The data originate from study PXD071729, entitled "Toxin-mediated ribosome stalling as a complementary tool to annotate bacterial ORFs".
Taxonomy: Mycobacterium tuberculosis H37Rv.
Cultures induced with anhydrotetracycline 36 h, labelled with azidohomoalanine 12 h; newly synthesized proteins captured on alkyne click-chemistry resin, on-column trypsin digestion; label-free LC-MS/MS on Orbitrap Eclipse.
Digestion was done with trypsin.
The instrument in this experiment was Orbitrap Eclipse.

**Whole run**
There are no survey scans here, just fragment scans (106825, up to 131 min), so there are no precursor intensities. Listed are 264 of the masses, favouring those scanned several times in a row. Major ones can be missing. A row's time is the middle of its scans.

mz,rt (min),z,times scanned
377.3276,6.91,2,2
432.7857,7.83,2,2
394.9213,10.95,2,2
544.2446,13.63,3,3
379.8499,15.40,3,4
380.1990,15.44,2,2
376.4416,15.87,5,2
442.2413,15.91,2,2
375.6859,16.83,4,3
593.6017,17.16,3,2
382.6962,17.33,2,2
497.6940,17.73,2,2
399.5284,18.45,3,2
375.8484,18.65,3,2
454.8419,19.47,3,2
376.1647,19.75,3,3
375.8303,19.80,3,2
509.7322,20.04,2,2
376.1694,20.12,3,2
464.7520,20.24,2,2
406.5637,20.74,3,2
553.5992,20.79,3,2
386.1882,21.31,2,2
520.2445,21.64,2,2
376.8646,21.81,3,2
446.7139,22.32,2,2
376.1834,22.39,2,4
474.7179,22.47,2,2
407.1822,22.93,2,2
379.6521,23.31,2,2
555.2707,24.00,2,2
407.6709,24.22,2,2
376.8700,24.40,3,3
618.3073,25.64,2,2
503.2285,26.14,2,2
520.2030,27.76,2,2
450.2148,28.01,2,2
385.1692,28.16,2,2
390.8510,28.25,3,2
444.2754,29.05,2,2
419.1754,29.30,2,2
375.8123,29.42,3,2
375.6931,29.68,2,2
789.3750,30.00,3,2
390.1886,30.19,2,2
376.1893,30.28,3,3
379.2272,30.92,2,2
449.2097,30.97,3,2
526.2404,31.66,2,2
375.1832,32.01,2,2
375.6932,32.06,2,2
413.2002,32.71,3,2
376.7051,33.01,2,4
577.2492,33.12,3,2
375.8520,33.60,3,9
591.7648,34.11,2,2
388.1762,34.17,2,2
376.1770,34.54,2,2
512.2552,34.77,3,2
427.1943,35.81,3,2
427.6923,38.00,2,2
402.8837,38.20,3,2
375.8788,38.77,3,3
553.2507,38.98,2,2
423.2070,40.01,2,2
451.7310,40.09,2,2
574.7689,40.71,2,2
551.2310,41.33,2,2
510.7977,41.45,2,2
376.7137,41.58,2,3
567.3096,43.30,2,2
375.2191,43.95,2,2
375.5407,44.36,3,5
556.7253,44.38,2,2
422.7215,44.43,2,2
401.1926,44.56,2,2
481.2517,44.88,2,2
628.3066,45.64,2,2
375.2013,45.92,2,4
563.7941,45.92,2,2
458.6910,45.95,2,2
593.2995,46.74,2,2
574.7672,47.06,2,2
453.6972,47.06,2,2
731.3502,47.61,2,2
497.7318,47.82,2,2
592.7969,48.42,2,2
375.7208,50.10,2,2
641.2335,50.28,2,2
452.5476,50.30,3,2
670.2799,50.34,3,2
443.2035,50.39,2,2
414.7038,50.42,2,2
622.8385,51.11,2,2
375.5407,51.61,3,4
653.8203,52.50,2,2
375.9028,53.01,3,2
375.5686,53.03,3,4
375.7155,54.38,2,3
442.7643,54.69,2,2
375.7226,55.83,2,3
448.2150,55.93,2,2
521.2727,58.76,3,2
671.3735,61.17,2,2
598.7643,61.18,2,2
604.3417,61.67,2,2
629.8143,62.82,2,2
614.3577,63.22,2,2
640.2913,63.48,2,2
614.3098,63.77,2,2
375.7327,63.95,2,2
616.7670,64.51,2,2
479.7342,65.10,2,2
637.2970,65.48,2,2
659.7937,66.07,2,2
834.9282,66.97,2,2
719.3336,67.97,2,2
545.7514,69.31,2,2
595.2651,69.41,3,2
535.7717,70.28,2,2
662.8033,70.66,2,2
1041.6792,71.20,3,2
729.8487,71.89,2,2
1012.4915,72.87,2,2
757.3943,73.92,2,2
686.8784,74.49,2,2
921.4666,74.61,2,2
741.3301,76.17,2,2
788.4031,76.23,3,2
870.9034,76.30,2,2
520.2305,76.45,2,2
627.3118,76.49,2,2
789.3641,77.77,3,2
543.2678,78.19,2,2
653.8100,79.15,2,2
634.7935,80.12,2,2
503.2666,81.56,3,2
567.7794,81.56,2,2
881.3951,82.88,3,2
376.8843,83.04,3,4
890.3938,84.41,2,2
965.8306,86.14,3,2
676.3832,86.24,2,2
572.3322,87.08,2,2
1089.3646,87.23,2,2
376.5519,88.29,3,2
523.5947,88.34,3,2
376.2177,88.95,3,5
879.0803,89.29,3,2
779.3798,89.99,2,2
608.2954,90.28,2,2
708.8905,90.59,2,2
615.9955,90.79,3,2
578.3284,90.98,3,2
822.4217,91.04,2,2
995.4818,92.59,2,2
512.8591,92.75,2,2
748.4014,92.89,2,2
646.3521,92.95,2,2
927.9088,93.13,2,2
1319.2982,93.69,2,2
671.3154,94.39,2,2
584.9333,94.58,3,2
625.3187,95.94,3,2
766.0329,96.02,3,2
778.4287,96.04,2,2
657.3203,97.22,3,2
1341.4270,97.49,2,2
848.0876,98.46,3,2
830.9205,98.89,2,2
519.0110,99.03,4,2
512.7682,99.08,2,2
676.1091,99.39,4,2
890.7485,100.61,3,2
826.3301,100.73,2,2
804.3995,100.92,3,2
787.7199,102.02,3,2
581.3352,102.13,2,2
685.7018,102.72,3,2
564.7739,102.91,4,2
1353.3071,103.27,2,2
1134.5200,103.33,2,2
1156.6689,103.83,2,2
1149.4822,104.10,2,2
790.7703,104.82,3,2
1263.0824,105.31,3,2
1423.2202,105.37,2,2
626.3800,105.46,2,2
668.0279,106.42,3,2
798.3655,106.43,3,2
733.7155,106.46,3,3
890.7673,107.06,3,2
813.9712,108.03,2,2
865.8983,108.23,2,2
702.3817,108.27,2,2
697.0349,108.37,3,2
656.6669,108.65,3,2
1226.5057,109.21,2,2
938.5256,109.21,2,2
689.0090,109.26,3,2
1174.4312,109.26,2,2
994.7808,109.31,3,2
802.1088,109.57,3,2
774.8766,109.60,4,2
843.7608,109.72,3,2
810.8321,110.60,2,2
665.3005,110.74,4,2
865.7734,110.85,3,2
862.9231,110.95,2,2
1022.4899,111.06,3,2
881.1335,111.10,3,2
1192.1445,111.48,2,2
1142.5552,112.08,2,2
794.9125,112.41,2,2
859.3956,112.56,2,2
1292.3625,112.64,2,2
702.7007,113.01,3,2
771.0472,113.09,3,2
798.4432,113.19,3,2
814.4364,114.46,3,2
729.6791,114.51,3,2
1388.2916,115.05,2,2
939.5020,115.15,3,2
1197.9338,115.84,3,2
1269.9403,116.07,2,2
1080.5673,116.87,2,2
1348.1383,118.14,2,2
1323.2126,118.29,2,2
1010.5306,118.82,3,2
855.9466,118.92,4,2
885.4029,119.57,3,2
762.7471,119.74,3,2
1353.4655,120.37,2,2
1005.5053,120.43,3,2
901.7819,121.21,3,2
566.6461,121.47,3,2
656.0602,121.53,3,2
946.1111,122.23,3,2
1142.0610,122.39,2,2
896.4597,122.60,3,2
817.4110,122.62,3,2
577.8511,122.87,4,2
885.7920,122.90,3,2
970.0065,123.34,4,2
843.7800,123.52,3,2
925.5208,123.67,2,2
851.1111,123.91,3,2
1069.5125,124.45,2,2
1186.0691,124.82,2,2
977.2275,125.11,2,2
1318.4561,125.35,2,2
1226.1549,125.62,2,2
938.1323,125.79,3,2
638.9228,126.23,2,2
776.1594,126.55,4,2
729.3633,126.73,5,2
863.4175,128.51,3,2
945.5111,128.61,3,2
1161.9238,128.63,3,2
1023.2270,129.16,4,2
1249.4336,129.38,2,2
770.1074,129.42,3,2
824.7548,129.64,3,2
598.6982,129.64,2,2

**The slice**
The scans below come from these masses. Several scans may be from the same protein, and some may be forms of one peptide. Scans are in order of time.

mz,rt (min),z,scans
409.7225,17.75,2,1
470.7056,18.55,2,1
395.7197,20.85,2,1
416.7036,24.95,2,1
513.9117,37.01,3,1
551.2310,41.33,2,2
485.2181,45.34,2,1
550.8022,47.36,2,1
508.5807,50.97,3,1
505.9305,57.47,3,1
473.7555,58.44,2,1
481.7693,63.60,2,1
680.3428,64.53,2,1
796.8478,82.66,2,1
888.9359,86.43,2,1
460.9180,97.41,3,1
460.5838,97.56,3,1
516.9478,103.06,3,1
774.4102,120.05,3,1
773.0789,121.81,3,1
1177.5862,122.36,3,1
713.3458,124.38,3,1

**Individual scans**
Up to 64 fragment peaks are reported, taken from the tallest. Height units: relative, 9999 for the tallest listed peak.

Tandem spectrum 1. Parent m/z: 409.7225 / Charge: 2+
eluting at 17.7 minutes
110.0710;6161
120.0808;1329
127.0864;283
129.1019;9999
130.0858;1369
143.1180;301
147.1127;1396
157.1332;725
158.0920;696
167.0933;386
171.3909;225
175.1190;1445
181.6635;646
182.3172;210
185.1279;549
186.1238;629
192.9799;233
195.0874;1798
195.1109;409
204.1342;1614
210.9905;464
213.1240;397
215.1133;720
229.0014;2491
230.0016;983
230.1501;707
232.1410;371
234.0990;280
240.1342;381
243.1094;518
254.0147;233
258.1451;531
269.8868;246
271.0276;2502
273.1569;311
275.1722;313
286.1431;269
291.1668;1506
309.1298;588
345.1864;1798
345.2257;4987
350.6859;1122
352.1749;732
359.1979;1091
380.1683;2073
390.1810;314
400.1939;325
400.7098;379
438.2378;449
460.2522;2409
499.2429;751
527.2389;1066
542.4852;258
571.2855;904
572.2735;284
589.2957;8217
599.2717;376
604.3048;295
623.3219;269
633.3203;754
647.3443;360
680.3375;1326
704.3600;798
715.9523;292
Sequence: TKEDLGR
Conf.: high, 99%
Other contenders: nothing close
Peaks accounted for:
589.2957  y5
345.2257  y3
460.2522  y4
175.1190  y1
350.6859  y6-NH3^2
571.2855  y5-H2O
215.1133  y2-NH3
230.1501  b2
158.0920  y1-NH3
213.1240  b2-NH3
232.1410  y2
572.2735  y5-NH3
286.1431  y5-H2O^2
Further peaks fit a co-eluting peptide: HGGGAFSGK, charge 2, m/z 409.20; its peaks: y1 147.1127, b2 195.0874, y2 204.1342, y3 291.1668, b4 309.1298, b5 380.1683, y4 438.2378, b6 527.2389, y8 680.3375

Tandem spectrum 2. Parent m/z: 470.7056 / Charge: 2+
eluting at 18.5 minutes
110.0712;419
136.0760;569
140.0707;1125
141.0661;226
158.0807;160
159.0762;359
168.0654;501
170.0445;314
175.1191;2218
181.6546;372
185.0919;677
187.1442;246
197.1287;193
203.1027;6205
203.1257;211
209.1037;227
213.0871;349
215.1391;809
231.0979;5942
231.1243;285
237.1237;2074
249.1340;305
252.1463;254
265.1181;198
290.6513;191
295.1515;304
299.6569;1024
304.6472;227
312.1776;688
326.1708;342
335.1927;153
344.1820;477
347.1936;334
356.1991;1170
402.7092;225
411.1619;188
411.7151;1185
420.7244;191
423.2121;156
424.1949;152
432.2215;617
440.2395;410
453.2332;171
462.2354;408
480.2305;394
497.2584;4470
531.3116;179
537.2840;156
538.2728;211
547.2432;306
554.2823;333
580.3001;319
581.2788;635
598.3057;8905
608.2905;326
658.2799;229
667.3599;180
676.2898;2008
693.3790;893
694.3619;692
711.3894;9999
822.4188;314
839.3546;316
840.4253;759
Sequence: TYEDQER
Conf.: fairly high, 90%
Other contenders: nothing close
Peaks accounted for:
175.1191  y1
237.1237  a2
676.2898  y5
432.2215  y3
136.0760  immonium Y
839.3546  y6
547.2432  y4
658.2799  y5-H2O
265.1181  b2
Further peaks fit a co-eluting peptide: TELTGQHR, charge 2, m/z 471.24; its peaks: b2 231.0979, y2 312.1776, b3 344.1820, y3 440.2395, y4 497.2584, y5 598.3057, y6 711.3894

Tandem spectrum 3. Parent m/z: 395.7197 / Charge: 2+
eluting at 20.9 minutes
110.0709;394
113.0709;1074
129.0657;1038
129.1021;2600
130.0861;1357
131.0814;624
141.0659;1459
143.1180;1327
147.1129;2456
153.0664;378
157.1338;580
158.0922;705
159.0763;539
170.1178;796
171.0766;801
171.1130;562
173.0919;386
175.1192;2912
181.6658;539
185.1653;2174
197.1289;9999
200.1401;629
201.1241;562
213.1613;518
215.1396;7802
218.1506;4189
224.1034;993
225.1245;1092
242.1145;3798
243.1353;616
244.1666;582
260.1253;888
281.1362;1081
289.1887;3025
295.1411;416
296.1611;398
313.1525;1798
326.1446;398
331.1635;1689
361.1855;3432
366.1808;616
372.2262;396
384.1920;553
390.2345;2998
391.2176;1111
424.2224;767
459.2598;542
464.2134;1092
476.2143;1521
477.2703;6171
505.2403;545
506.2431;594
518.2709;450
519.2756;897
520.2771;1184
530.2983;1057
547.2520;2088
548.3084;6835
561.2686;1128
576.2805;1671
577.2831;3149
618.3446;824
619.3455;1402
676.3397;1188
Sequence: ELASTAAK
Conf.: high, 99%
Other contenders: nothing close
Peaks accounted for:
215.1396  a2
548.3084  y6
477.2703  y5
218.1506  y2
242.1145  int. AST-H2O
289.1887  y3
390.2345  y4
129.1021  y1-H2O
147.1129  y1
331.1635  int. ASTA
130.0861  y1-NH3
225.1245  b2-H2O
530.2983  y6-H2O
260.1253  int. AST
200.1401  y2-H2O
243.1353  b2
201.1241  y2-NH3
459.2598  y5-H2O
296.1611  b3-H2O
372.2262  y4-H2O

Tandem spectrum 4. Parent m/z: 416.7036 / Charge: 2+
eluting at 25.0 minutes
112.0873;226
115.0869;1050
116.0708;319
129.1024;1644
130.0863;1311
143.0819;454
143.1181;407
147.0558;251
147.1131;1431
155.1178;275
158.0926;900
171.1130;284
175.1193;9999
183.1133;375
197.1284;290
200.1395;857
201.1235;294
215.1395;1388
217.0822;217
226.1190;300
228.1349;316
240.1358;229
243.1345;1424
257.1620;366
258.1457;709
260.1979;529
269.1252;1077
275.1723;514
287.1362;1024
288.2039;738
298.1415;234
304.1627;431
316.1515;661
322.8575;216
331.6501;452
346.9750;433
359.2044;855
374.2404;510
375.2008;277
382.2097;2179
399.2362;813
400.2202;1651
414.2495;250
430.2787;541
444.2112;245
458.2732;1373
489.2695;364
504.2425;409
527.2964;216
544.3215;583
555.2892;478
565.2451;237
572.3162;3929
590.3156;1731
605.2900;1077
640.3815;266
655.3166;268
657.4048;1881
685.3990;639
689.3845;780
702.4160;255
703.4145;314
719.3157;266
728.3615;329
Sequence: LGPEM(ox)NR
Conf.: fairly high, 95%
Other contenders: nothing close
Peaks accounted for:
175.1193  y1
158.0926  y1-NH3
331.6501  y5^2
143.1181  a2
171.1130  b2
655.3166  y6-CH4SO
719.3157  y6
565.2451  y4
112.0873  immonium R-NH3
Further peaks fit a co-eluting peptide: AAVTDVQK, charge 2, m/z 416.23; its peaks: b2 143.0819, y1 147.1131, y2 275.1723, y3 374.2404, y4 489.2695, y5 590.3156, y6 689.3845

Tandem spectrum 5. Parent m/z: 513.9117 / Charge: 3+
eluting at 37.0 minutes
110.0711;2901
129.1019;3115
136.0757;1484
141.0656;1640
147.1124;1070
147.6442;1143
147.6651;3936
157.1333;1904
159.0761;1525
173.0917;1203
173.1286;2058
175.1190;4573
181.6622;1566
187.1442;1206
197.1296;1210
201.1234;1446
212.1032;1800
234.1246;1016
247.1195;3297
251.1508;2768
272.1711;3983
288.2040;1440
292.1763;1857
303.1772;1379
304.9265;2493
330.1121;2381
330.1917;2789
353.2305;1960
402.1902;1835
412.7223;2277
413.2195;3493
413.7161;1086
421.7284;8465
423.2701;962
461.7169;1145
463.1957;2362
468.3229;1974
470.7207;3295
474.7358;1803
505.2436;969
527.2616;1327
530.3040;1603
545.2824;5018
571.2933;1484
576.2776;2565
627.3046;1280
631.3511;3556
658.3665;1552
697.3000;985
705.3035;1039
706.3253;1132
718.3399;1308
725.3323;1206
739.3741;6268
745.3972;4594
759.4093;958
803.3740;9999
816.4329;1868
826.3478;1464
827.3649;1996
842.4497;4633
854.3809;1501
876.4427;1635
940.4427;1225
Sequence: NGDTVIHPASM(ox)EPR
Conf.: fairly high, 90%
Other contenders: nothing close
Peaks accounted for:
803.3740  y7
175.1190  y1
272.1711  y2
470.7207  y8^2
110.0711  immonium H
402.1902  y7^2
527.2616  y9^2
940.4427  y8
461.7169  y8-H2O^2
706.3253  y6
Further peaks fit a co-eluting peptide: IAPNTGNAIR, charge 2, m/z 513.79; its peaks: y2 288.2040, y5 530.3040, y6 631.3511, b8 739.3741, y7 745.3972, y8 842.4497

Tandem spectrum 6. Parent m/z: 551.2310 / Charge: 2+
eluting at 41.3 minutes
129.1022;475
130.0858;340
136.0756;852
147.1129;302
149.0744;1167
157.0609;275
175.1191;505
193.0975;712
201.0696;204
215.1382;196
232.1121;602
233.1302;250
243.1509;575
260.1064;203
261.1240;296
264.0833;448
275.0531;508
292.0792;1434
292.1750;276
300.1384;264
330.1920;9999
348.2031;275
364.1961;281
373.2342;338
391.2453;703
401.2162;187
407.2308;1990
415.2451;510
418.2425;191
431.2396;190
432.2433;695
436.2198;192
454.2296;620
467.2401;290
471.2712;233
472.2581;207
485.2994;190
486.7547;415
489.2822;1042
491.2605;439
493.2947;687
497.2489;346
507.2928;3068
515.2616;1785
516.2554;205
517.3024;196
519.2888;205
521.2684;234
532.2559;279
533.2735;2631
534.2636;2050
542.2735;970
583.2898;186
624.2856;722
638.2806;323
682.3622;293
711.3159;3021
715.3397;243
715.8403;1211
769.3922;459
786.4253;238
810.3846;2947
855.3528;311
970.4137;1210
Sequence: MC(cam)VSGC(cam)PYK
Conf.: high, 99%
Other contenders: nothing close
Peaks accounted for:
711.3159  y6
810.3846  y7
407.2308  y3
292.0792  b2
970.4137  y8
136.0756  immonium Y
624.2856  y5
129.1022  y1-H2O
264.0833  a2
130.0858  y1-NH3
147.1129  y1

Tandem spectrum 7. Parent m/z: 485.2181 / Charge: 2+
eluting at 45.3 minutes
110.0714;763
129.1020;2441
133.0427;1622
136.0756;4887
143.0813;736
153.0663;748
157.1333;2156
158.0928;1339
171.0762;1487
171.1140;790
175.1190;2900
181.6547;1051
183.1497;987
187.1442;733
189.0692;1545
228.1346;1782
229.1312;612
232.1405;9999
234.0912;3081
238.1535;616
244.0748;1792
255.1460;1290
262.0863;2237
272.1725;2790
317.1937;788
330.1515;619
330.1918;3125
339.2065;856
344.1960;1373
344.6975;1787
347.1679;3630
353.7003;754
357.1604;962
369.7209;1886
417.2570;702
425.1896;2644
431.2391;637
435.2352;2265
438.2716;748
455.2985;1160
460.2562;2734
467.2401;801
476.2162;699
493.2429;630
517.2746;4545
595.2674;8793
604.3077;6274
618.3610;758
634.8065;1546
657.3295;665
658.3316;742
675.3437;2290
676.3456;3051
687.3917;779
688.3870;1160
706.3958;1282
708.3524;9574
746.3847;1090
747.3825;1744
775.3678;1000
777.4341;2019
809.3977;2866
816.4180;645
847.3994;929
Sequence: C(cam)TLC(cam)YPR
Conf.: high, 99%
Other contenders: nothing close
Peaks accounted for:
708.3524  y5
595.2674  y4
136.0756  immonium Y
234.0912  a2
175.1190  y1
809.3977  y6
272.1725  y2
435.2352  y3
262.0863  b2
244.0748  b2-H2O
133.0427  a1
158.0928  y1-NH3
255.1460  y2-NH3
357.1604  b3-H2O
476.2162  precursor-H2O^2
Further peaks fit a co-eluting peptide: KVVQYSAASGLDGR, charge 3, m/z 484.26; its peaks: y2 232.1405, y3 347.1679, b4 455.2985, y4 460.2562, y5 517.2746, y6 604.3077, b5 618.3610, y7 675.3437, y8 746.3847

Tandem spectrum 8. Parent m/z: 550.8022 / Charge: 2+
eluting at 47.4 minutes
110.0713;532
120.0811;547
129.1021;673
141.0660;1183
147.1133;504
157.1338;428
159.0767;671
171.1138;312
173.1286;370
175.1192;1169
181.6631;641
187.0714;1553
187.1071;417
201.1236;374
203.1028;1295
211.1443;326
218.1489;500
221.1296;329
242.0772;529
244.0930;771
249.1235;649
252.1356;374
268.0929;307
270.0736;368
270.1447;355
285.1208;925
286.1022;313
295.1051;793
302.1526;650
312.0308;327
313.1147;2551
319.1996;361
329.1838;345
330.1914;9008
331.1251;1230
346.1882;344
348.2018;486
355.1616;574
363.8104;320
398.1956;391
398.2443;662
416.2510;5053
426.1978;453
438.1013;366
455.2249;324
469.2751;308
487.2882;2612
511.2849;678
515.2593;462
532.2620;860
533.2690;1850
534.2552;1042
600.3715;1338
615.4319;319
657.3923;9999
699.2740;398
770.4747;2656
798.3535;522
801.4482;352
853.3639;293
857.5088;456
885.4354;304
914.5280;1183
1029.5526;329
Sequence: ADGSIGLAPTAK
Conf.: high, 99%
Other contenders: nothing close
Peaks accounted for:
657.3923  y7
416.2510  y4
770.4747  y8
487.2882  y5
313.1147  b4-H2O
187.0714  b2
600.3715  y6
331.1251  b4
914.5280  y10
244.0930  b3
129.1021  y1-H2O
159.0767  a2
398.2443  y4-H2O
147.1133  y1
218.1489  y2
857.5088  y9
426.1978  b5-H2O
201.1236  y2-NH3
252.1356  int. APT-H2O
319.1996  y3
270.1447  int. APT
1029.5526  y11
171.1138  int. IG
469.2751  y5-H2O

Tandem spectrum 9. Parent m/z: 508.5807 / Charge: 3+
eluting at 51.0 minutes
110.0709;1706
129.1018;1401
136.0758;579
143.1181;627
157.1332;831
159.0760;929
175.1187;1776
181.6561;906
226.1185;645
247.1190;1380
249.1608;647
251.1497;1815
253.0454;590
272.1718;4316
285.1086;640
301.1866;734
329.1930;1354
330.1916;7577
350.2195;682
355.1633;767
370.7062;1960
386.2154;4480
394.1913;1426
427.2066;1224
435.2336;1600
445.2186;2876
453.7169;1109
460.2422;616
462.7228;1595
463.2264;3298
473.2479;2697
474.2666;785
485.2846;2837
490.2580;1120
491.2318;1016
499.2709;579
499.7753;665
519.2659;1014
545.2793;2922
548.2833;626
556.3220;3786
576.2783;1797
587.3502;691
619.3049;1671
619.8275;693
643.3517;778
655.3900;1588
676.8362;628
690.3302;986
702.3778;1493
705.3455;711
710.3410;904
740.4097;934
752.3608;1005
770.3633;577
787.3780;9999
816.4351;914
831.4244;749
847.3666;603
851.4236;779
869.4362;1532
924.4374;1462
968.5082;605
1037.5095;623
Relative to scan 5, this peptide measures about 15.99 Da lighter. Recurring here: scan 5's y1 and y2. Shifted by that mass, divided by the ion's charge: that scan's y6 to 690.3302, y7 to 787.3780, y7^2 to 394.1913, y8 to 924.4374, y8^2 to 462.7228.
Sequence: NGDTVIHPASMEPR
Conf.: high, 99%
Other contenders: nothing close
Peaks accounted for:
787.3780  y7
272.1718  y2
175.1187  y1
110.0709  immonium H
462.7228  y8^2
924.4374  y8
394.1913  y7^2
453.7169  y8-H2O^2
519.2659  y9^2
690.3302  y6
705.3455  y13^2
350.2195  int. VIH
676.8362  y12^2
1037.5095  y9

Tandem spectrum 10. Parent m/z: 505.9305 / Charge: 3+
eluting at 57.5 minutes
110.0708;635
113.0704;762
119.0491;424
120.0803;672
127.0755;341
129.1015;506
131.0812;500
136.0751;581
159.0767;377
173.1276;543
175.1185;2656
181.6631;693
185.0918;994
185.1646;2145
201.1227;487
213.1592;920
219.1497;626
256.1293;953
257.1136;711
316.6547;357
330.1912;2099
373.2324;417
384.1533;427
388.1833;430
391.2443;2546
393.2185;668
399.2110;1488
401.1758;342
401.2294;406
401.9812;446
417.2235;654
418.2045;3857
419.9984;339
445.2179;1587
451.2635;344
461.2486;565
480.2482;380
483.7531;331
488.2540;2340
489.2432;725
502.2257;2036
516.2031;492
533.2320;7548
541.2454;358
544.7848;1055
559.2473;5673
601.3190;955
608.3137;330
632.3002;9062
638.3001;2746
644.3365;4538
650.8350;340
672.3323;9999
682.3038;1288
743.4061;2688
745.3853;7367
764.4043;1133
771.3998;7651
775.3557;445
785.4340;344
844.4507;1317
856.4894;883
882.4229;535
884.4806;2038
Sequence: RTEDGIVLVDQDR
Conf.: high, 99%
Other contenders: nothing close
Peaks accounted for:
672.3323  b6
632.3002  y5
771.3998  b7
533.2320  y4
745.3853  y6
559.2473  b5
644.3365  a6
418.2045  y3
743.4061  a7
175.1185  y1
185.1646  int. IV-CO
884.4806  b8
502.2257  b4
844.4507  y7
213.1592  int. IV
856.4894  a8
516.2031  y4-NH3
316.6547  y5^2
401.1758  y3-NH3

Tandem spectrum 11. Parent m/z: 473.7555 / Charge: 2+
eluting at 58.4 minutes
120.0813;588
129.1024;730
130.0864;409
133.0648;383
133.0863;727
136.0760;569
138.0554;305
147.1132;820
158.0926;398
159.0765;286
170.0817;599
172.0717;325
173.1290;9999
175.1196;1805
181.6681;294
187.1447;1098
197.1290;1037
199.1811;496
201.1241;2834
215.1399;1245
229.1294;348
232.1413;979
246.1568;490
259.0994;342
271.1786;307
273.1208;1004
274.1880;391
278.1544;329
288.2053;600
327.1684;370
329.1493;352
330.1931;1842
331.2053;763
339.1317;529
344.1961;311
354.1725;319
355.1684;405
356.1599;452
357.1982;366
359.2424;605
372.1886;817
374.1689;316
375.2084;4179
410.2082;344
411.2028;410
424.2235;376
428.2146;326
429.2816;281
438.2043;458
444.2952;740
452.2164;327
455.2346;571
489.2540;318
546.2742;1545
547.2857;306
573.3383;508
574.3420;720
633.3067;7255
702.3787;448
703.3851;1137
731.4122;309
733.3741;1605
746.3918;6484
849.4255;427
Sequence: SLISGNPMK
Conf.: high, 99%
Other contenders: nothing close
Peaks accounted for:
173.1290  a2
633.3067  y6
746.3918  y7
375.2084  y3
201.1241  b2
546.2742  y5
147.1132  y1
372.1886  int. ISGN
129.1024  y1-H2O
356.1599  int. SGNP
130.0864  y1-NH3
357.1982  y3-H2O
278.1544  y2
172.0717  int. GN
489.2540  y4

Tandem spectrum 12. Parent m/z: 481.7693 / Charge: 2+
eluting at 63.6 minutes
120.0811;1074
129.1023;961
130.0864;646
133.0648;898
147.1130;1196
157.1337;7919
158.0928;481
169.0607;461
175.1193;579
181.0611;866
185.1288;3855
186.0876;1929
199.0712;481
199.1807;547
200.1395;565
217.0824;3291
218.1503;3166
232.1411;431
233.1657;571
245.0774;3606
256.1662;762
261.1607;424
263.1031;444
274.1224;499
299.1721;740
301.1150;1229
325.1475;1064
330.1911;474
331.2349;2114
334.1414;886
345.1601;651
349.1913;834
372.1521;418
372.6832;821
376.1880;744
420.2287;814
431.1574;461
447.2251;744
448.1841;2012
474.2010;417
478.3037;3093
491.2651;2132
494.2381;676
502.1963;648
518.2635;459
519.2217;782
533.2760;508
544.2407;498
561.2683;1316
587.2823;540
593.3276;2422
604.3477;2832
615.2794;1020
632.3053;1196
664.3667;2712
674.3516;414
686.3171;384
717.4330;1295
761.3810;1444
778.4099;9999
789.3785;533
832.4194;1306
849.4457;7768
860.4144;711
Sequence: LANADFLAK
Conf.: high, 99%
Other contenders: nothing close
Peaks accounted for:
778.4099  y7
157.1337  a2
849.4457  y8
185.1288  b2
218.1503  y2
478.3037  y4
664.3667  y6
593.3276  y5
331.2349  y3
448.1841  int. NADF
186.0876  int. AN
761.3810  y7-NH3
832.4194  y8-NH3
301.1150  int. NAD
147.1130  y1
632.3053  b6
120.0811  immonium F
615.2794  b6-NH3
129.1023  y1-H2O
334.1414  int. ADF
376.1880  int. DFL
447.2251  int. ADFL
299.1721  b3
130.0864  y1-NH3
233.1657  int. FL-CO
200.1395  y2-H2O
158.0928  int. AN-CO
263.1031  int. DF
261.1607  int. FL
372.1521  int. ANAD
Further peaks fit a co-eluting peptide: DEIIAAMAK, charge 2, m/z 481.26; its peaks: b2 245.0774, y3 349.1913, y4 420.2287, y5 491.2651, y6 604.3477, y7 717.4330

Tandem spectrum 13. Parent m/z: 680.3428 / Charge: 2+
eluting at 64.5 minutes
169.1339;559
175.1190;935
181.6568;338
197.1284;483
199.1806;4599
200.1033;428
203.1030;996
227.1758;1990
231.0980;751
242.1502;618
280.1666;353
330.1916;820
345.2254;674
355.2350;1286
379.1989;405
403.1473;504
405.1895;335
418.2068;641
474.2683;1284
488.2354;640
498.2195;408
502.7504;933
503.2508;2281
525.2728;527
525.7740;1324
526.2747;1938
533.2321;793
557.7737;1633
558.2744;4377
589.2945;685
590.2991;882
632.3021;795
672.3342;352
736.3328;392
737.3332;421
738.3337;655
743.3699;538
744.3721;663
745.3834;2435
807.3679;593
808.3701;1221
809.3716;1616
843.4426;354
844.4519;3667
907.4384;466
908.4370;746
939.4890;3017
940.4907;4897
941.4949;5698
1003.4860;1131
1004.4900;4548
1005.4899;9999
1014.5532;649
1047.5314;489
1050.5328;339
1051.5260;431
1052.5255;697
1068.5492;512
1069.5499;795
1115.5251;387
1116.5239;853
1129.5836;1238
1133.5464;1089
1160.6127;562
Against scan 10, the neutral mass is about 156.10 Da lighter. Recurring here: that scan's y1, y3, y4, y5, y6 and y7. Moved by the same mass: that scan's b5 to 403.1473 (b4 here).
Sequence: TEDGIVLVDQDR
Conf.: high, 99%
Other contenders: nothing close
Peaks accounted for:
844.4519  y7
745.3834  y6
1129.5836  y10
203.1030  a2
175.1190  y1
632.3021  y5
533.2321  y4
231.0980  b2
1052.5255  b10-H2O
1014.5532  y9
418.2068  y3
403.1473  b4
498.2195  b5-H2O
Further peaks fit a co-eluting peptide: LIQPVAM(ox)DEGLR, charge 2, m/z 679.36; its peaks: b2 227.1758, y3 345.2254, b3 355.2350, y4 474.2683, y5 589.2945, y6 736.3328, y7 807.3679, y9 1003.4860

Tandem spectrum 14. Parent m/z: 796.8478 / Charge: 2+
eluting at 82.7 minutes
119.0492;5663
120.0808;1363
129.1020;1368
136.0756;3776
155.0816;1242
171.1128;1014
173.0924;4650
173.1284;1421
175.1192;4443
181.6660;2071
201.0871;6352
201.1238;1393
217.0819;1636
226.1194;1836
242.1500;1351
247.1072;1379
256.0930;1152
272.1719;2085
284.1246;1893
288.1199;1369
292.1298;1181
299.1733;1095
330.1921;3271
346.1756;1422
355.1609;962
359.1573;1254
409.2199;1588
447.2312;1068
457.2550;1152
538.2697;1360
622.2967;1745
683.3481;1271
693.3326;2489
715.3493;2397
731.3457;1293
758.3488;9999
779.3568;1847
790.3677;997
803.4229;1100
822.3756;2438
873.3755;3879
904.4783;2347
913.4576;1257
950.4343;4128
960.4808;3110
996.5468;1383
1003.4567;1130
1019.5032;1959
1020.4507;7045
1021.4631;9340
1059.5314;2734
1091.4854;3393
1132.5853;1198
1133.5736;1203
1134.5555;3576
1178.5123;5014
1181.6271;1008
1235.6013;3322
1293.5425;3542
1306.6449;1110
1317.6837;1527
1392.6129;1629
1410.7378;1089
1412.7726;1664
Sequence: AEVDSAFDGYEFSR
Conf.: high, 99%
Other contenders: nothing close
Peaks accounted for:
758.3488  y6
1020.4507  y8
201.0871  b2
1178.5123  y10
173.0924  a2
175.1192  y1
873.3755  y7
136.0756  immonium Y
1293.5425  y11
1091.4854  y9
1392.6129  y12
409.2199  y3
120.0808  immonium F
538.2697  y4
Further peaks fit a co-eluting peptide: TDAATLAQEAGNFER, charge 2, m/z 797.38; its peaks: b2 217.0819, b3 288.1199, b4 359.1573, y5 622.2967, y6 693.3326, y7 822.3756, y8 950.4343, y10 1134.5555, y11 1235.6013, y12 1306.6449

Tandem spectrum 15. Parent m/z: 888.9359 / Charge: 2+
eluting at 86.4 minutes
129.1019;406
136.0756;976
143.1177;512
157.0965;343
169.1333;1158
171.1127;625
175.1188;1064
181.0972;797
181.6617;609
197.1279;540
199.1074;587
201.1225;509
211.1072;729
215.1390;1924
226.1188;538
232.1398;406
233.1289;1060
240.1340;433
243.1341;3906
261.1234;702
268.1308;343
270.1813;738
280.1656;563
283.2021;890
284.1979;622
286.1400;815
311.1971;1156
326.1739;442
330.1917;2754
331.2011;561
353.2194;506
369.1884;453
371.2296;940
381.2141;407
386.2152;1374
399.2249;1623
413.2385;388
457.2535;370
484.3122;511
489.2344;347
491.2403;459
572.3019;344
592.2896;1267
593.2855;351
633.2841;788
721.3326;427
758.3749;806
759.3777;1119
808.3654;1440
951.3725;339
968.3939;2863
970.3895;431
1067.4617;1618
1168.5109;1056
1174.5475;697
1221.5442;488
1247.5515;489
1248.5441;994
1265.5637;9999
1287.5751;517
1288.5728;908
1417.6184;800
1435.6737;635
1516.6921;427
Sequence: IEVGLPTVC(cam)SETC(cam)VGR
Conf.: high, 99%
Other contenders: nothing close
Peaks accounted for:
1265.5637  y11
243.1341  b2
968.3939  y8
215.1390  a2
399.2249  b4
1067.4617  y9
808.3654  y7
592.2896  y5
175.1188  y1
1168.5109  y10
1248.5441  y11-NH3
371.2296  a4
286.1400  int. EVG
181.0972  int. PT-H2O
633.2841  y11^2
270.1813  int. VGL
1435.6737  y13
171.1127  int. GL
199.1074  int. PT
143.1177  int. GL-CO
201.1225  int. TV
1247.5515  y11-H2O
491.2403  y4
721.3326  y6
381.2141  b4-H2O
129.1019  int. VG-CO
232.1398  y2
268.1308  int. EVG-H2O
157.0965  int. VG
951.3725  y8-NH3

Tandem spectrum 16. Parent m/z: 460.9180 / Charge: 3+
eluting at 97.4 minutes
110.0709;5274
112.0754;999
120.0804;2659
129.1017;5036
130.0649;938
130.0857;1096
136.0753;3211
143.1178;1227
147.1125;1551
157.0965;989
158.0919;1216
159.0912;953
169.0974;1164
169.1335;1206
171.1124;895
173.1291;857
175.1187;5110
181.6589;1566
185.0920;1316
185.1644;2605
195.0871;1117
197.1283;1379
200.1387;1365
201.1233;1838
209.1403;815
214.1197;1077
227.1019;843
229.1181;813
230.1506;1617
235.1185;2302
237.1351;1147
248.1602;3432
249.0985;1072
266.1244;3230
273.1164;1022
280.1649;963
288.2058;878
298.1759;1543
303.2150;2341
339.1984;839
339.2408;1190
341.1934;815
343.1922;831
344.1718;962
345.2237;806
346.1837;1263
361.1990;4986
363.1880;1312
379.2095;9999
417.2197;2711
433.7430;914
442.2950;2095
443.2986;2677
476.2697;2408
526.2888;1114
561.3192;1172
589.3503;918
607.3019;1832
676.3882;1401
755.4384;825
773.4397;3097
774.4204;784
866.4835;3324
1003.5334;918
Sequence: HQLPMPSILDTK with an M+1 precursor
Conf.: high, 99%
Other contenders: nothing close
Peaks accounted for:
379.2095  b3
110.0709  immonium H
129.1017  y1-H2O
361.1990  b3-H2O
248.1602  y2
266.1244  b2
773.4397  y7
607.3019  b5
230.1506  y2-H2O
147.1125  y1
298.1759  int. PSI
676.3882  y6
363.1880  y3
526.2888  int. PSILD
130.0857  y1-NH3
249.0985  b2-NH3
280.1649  int. PSI-H2O
344.1718  b6-NH3^2
589.3503  y5

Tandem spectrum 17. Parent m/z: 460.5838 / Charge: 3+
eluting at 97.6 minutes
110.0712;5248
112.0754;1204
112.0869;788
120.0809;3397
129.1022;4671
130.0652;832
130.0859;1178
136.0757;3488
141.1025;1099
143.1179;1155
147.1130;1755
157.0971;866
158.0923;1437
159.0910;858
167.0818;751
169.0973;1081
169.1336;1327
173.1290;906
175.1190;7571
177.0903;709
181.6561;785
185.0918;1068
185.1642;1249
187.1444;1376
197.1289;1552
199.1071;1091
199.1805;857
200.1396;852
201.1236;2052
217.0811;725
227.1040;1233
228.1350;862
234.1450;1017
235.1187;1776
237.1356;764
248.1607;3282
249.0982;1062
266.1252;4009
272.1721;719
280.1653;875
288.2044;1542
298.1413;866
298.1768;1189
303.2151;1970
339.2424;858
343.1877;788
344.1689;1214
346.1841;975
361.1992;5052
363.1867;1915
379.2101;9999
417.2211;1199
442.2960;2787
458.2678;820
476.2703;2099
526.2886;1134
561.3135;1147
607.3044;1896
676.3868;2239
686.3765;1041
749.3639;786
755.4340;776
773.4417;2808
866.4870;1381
Sequence: HQLPMPSILDTK
Conf.: high, 99%
Other contenders: nothing close
Peaks accounted for:
379.2101  b3
110.0712  immonium H
361.1992  b3-H2O
129.1022  y1-H2O
266.1252  b2
248.1607  y2
773.4417  y7
676.3868  y6
363.1867  y3
607.3044  b5
147.1130  y1
344.1689  b6-NH3^2
298.1768  int. PSI
130.0859  y1-NH3
526.2886  int. PSILD
249.0982  b2-NH3
280.1653  int. PSI-H2O
755.4340  y7-H2O

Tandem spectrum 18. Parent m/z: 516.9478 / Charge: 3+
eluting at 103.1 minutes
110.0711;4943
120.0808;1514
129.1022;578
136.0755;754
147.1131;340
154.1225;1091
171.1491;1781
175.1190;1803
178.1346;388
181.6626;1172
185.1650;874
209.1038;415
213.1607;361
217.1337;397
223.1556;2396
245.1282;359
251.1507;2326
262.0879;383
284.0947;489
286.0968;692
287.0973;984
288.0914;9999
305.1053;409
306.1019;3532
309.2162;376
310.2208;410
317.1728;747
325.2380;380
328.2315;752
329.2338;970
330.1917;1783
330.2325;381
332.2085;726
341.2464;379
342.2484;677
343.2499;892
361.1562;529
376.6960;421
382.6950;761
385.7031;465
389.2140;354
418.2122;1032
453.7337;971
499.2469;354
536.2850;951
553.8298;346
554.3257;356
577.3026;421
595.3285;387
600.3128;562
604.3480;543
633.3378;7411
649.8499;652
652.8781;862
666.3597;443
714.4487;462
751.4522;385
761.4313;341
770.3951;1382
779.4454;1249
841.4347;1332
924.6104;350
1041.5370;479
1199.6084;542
Sequence: HLVGTSLAHPFVDR
Conf.: high, 99%
Other contenders: nothing close
Peaks accounted for:
633.3378  y5
110.0711  immonium H
223.1556  a2
251.1507  b2
175.1190  y1
120.0808  immonium F
770.3951  y6
841.4347  y7
779.4454  b8
536.2850  y4
185.1650  int. LV-CO
317.1728  y5^2
332.2085  b3-H2O
649.8499  y12^2
600.3128  y11^2
1199.6084  y11
1041.5370  y9
385.7031  y6^2
376.6960  y6-H2O^2
577.3026  b6-H2O
209.1038  int. AH
217.1337  int. PF-CO
595.3285  b6
751.4522  a8
213.1607  int. LV
245.1282  int. PF
389.2140  y3
761.4313  b8-H2O

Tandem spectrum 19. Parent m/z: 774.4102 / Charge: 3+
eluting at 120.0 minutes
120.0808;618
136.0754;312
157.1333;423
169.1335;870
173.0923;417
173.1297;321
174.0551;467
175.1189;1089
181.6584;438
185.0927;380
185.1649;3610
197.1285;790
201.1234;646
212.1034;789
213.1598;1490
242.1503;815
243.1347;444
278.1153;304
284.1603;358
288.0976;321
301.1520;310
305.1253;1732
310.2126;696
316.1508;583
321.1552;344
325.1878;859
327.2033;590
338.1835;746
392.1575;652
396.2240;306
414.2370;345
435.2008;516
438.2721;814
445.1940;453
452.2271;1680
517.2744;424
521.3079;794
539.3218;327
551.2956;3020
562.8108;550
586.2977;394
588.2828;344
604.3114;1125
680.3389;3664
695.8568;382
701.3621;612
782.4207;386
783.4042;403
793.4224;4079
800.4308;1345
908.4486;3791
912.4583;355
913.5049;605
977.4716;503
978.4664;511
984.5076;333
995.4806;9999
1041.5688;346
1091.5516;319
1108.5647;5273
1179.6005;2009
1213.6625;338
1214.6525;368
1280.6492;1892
Sequence: LVNW(kyn)SPVLQTAISDLEVNYR
Conf.: fairly high, 90%
Other contenders: nothing close
Peaks accounted for:
995.4806  y8
1108.5647  y9
793.4224  y6
908.4486  y7
680.3389  y5
185.1649  a2
551.2956  y4
1179.6005  y10
1280.6492  y11
305.1253  int. NW(kyn)
452.2271  y3
213.1598  b2
800.4308  b7
604.3114  b5
175.1189  y1
169.1335  int. PV-CO
242.1503  int. LQ
438.2721  int. PVLQ
197.1285  int. PV
338.1835  y2
310.2126  int. PVL
392.1575  int. NW(kyn)S
201.1234  int. IS
701.3621  b6
327.2033  b3
316.1508  int. ISD
435.2008  y3-NH3
978.4664  y8-H2O iso1
977.4716  y8-H2O
445.1940  int. SDLE
243.1347  int. LE
517.2744  b4
173.0923  int. TA
783.4042  b7-NH3
586.2977  b5-H2O
782.4207  b7-H2O
695.8568  y12-H2O^2
185.0927  int. SP
284.1603  int. SPV
1041.5688  b9
414.2370  int. LQTA
321.1552  y2-NH3
1213.6625  b11
539.3218  int. PVLQT
173.1297  int. IS-CO
136.0754  immonium Y
301.1520  int. QTA
278.1153  int. W(kyn)S

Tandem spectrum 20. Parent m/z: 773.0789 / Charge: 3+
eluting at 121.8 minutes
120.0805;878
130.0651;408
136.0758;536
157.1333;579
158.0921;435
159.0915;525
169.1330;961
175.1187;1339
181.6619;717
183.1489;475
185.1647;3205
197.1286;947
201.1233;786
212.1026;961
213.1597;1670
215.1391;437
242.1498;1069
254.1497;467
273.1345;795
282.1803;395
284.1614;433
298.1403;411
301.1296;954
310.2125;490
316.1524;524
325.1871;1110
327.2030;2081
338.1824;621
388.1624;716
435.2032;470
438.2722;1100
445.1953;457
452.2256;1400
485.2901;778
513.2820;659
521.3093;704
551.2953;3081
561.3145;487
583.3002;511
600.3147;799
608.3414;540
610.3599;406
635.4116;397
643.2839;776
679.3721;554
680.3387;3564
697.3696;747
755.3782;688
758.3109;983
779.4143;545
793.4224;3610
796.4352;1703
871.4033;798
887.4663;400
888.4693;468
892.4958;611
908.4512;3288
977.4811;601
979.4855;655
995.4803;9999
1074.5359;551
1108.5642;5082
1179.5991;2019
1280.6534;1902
Against scan 19, this peptide measures about 3.99 Da lighter. Shared peaks include scan 19's y4, y5, y6, y7, y8, y9, y10 and y11. Shifted by that mass: that scan's b4 to 513.2820, b5 to 600.3147, b6 to 697.3696, b7 to 796.4352.
Sequence: LVNWSPVLQTAISDLEVNYR
Conf.: high, 99%
Other contenders: nothing close
Peaks accounted for:
995.4803  y8
1108.5642  y9
793.4224  y6
680.3387  y5
908.4512  y7
185.1647  a2
551.2953  y4
327.2030  b3
1179.5991  y10
1280.6534  y11
796.4352  b7
213.1597  b2
452.2256  y3
175.1187  y1
438.2722  int. PVLQ
242.1498  int. LQ
169.1330  int. PV-CO
301.1296  int. NW
197.1286  int. PV
600.3147  b5
273.1345  int. NW-CO
201.1233  int. IS
485.2901  a4
697.3696  b6
388.1624  int. NWS
513.2820  b4
338.1824  y2
892.4958  b8-NH3
779.4143  b7-NH3
136.0758  immonium Y
159.0915  immonium W
316.1524  int. ISD
310.2125  int. PVL
435.2032  y3-NH3
445.1953  int. SDLE
158.0921  y1-NH3
284.1614  int. SPV
298.1403  int. ISD-H2O
610.3599  int. PVLQTA

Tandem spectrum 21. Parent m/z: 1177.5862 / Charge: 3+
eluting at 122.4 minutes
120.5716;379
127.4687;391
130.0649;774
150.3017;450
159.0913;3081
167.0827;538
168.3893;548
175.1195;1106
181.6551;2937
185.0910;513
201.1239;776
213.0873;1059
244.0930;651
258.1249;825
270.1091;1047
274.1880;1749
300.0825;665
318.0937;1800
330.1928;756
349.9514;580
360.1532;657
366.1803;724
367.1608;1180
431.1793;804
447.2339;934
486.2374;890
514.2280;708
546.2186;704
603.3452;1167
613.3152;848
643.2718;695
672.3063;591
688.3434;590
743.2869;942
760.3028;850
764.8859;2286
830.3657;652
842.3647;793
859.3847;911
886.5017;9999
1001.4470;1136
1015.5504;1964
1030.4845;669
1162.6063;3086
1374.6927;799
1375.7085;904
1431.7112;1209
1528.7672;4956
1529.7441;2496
Sequence: DSDLSNQVAAVTSLAWLTEPGPDFEPSVSLEVR with an M+1 precursor
Conf.: fairly high, 90%
Other contenders: nothing close
Peaks accounted for:
886.5017  y8
1528.7672  y14
1162.6063  y10
159.0913  immonium W
764.8859  y14^2
1015.5504  y9
318.0937  b3
274.1880  y2
1431.7112  y13
367.1608  int. PGPD
603.3452  y5
1001.4470  b10
175.1195  y1
213.0873  int. PD
270.1091  int. GPD
743.2869  b7-NH3
859.3847  b8
760.3028  b7
258.1249  int. AW
431.1793  b4
1374.6927  y12
842.3647  b8-NH3
201.1239  int. LS
514.2280  int. PGPDF
643.2718  int. PGPDFE
300.0825  b3-H2O
360.1532  int. PDF
167.0827  int. PS-H2O
185.0910  int. PS

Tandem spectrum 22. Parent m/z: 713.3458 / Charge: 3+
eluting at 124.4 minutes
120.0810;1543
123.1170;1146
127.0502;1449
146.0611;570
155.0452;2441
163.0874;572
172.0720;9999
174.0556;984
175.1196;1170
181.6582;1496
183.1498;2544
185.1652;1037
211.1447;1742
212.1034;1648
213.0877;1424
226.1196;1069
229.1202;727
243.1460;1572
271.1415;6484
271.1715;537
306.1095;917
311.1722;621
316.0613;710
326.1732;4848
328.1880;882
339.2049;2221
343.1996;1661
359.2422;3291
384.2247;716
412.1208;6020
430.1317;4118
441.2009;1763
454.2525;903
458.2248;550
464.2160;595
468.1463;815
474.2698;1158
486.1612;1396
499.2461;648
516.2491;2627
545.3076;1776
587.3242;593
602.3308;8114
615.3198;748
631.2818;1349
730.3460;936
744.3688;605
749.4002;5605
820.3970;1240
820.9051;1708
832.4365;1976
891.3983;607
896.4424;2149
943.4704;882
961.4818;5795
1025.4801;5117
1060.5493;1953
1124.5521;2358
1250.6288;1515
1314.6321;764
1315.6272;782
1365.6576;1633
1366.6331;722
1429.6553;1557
Sequence: GNVIDPLDW(kyn)VEM(ox)FGADALR
Conf.: fairly high, 90%
Other contenders: nothing close
Peaks accounted for:
172.0720  b2
602.3308  y6
271.1415  b3
961.4818  y9-CH4SO
749.4002  y7
1025.4801  y9
326.1732  int. IDP
359.2422  y3
516.2491  int. PLDW(kyn)
183.1498  int. PL-CO
155.0452  b2-NH3
1124.5521  y10
896.4424  y8
832.4365  y8-CH4SO
1060.5493  y10-CH4SO
545.3076  y5
441.2009  int. DPLD
211.1447  int. PL
820.9051  y14^2 iso1
1365.6576  y12-CH4SO
243.1460  a3
1429.6553  y12
120.0810  immonium F
1250.6288  y11-CH4SO
213.0877  int. DP
820.3970  y14^2
175.1196  y1
474.2698  y4
306.1095  int. DW(kyn)
328.1880  int. VID
1315.6272  y11 iso1
1314.6321  y11
615.3198  int. PLDW(kyn)V
229.1202  int. ID
384.2247  b4
499.2461  b5

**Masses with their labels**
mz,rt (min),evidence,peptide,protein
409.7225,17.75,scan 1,TKEDLGR,valS
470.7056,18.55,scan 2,TYEDQER,narH
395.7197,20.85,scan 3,ELASTAAK,valS
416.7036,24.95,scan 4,LGPEM(ox)NR,valS
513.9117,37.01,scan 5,NGDTVIHPASM(ox)EPR,valS
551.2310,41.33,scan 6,MC(cam)VSGC(cam)PYK,narH
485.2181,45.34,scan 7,C(cam)TLC(cam)YPR,narH
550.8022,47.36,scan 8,ADGSIGLAPTAK,Rv2717c
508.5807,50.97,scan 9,NGDTVIHPASMEPR,valS
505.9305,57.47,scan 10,RTEDGIVLVDQDR,narH
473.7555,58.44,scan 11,SLISGNPMK,narH
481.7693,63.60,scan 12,LANADFLAK,valS
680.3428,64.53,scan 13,TEDGIVLVDQDR,narH
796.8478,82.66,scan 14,AEVDSAFDGYEFSR,valS
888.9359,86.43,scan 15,IEVGLPTVC(cam)SETC(cam)VGR,narH
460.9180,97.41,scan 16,HQLPMPSILDTK with an M+1 precursor,valS
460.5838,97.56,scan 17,HQLPMPSILDTK,valS
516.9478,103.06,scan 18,HLVGTSLAHPFVDR,valS
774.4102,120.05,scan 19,LVNW(kyn)SPVLQTAISDLEVNYR,valS
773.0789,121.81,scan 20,LVNWSPVLQTAISDLEVNYR,valS
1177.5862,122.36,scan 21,DSDLSNQVAAVTSLAWLTEPGPDFEPSVSLEVR with an M+1 precursor,valS
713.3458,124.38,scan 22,GNVIDPLDW(kyn)VEM(ox)FGADALR,valS

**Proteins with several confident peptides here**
- Scans 1, 3, 4, 5, 9, 12, 14, 16, 17, 18, 19, 20, 21 and 22: 11 peptides of Valine--tRNA ligase (valS, P9WFS9). These scans cover residues 111-117, 182-201, 249-262, 298-309, 387-400, 546-564, 633-646, 769-808 and 839-855 of its 886 residues.
- Scans 2, 6, 7, 10, 11, 13 and 15: 7 peptides of Probable respiratory nitrate reductase (Beta chain) NarH (narH, O06560). These scans cover residues 55-61, 127-135, 205-217, 223-231 and 245-267 of its 558 residues.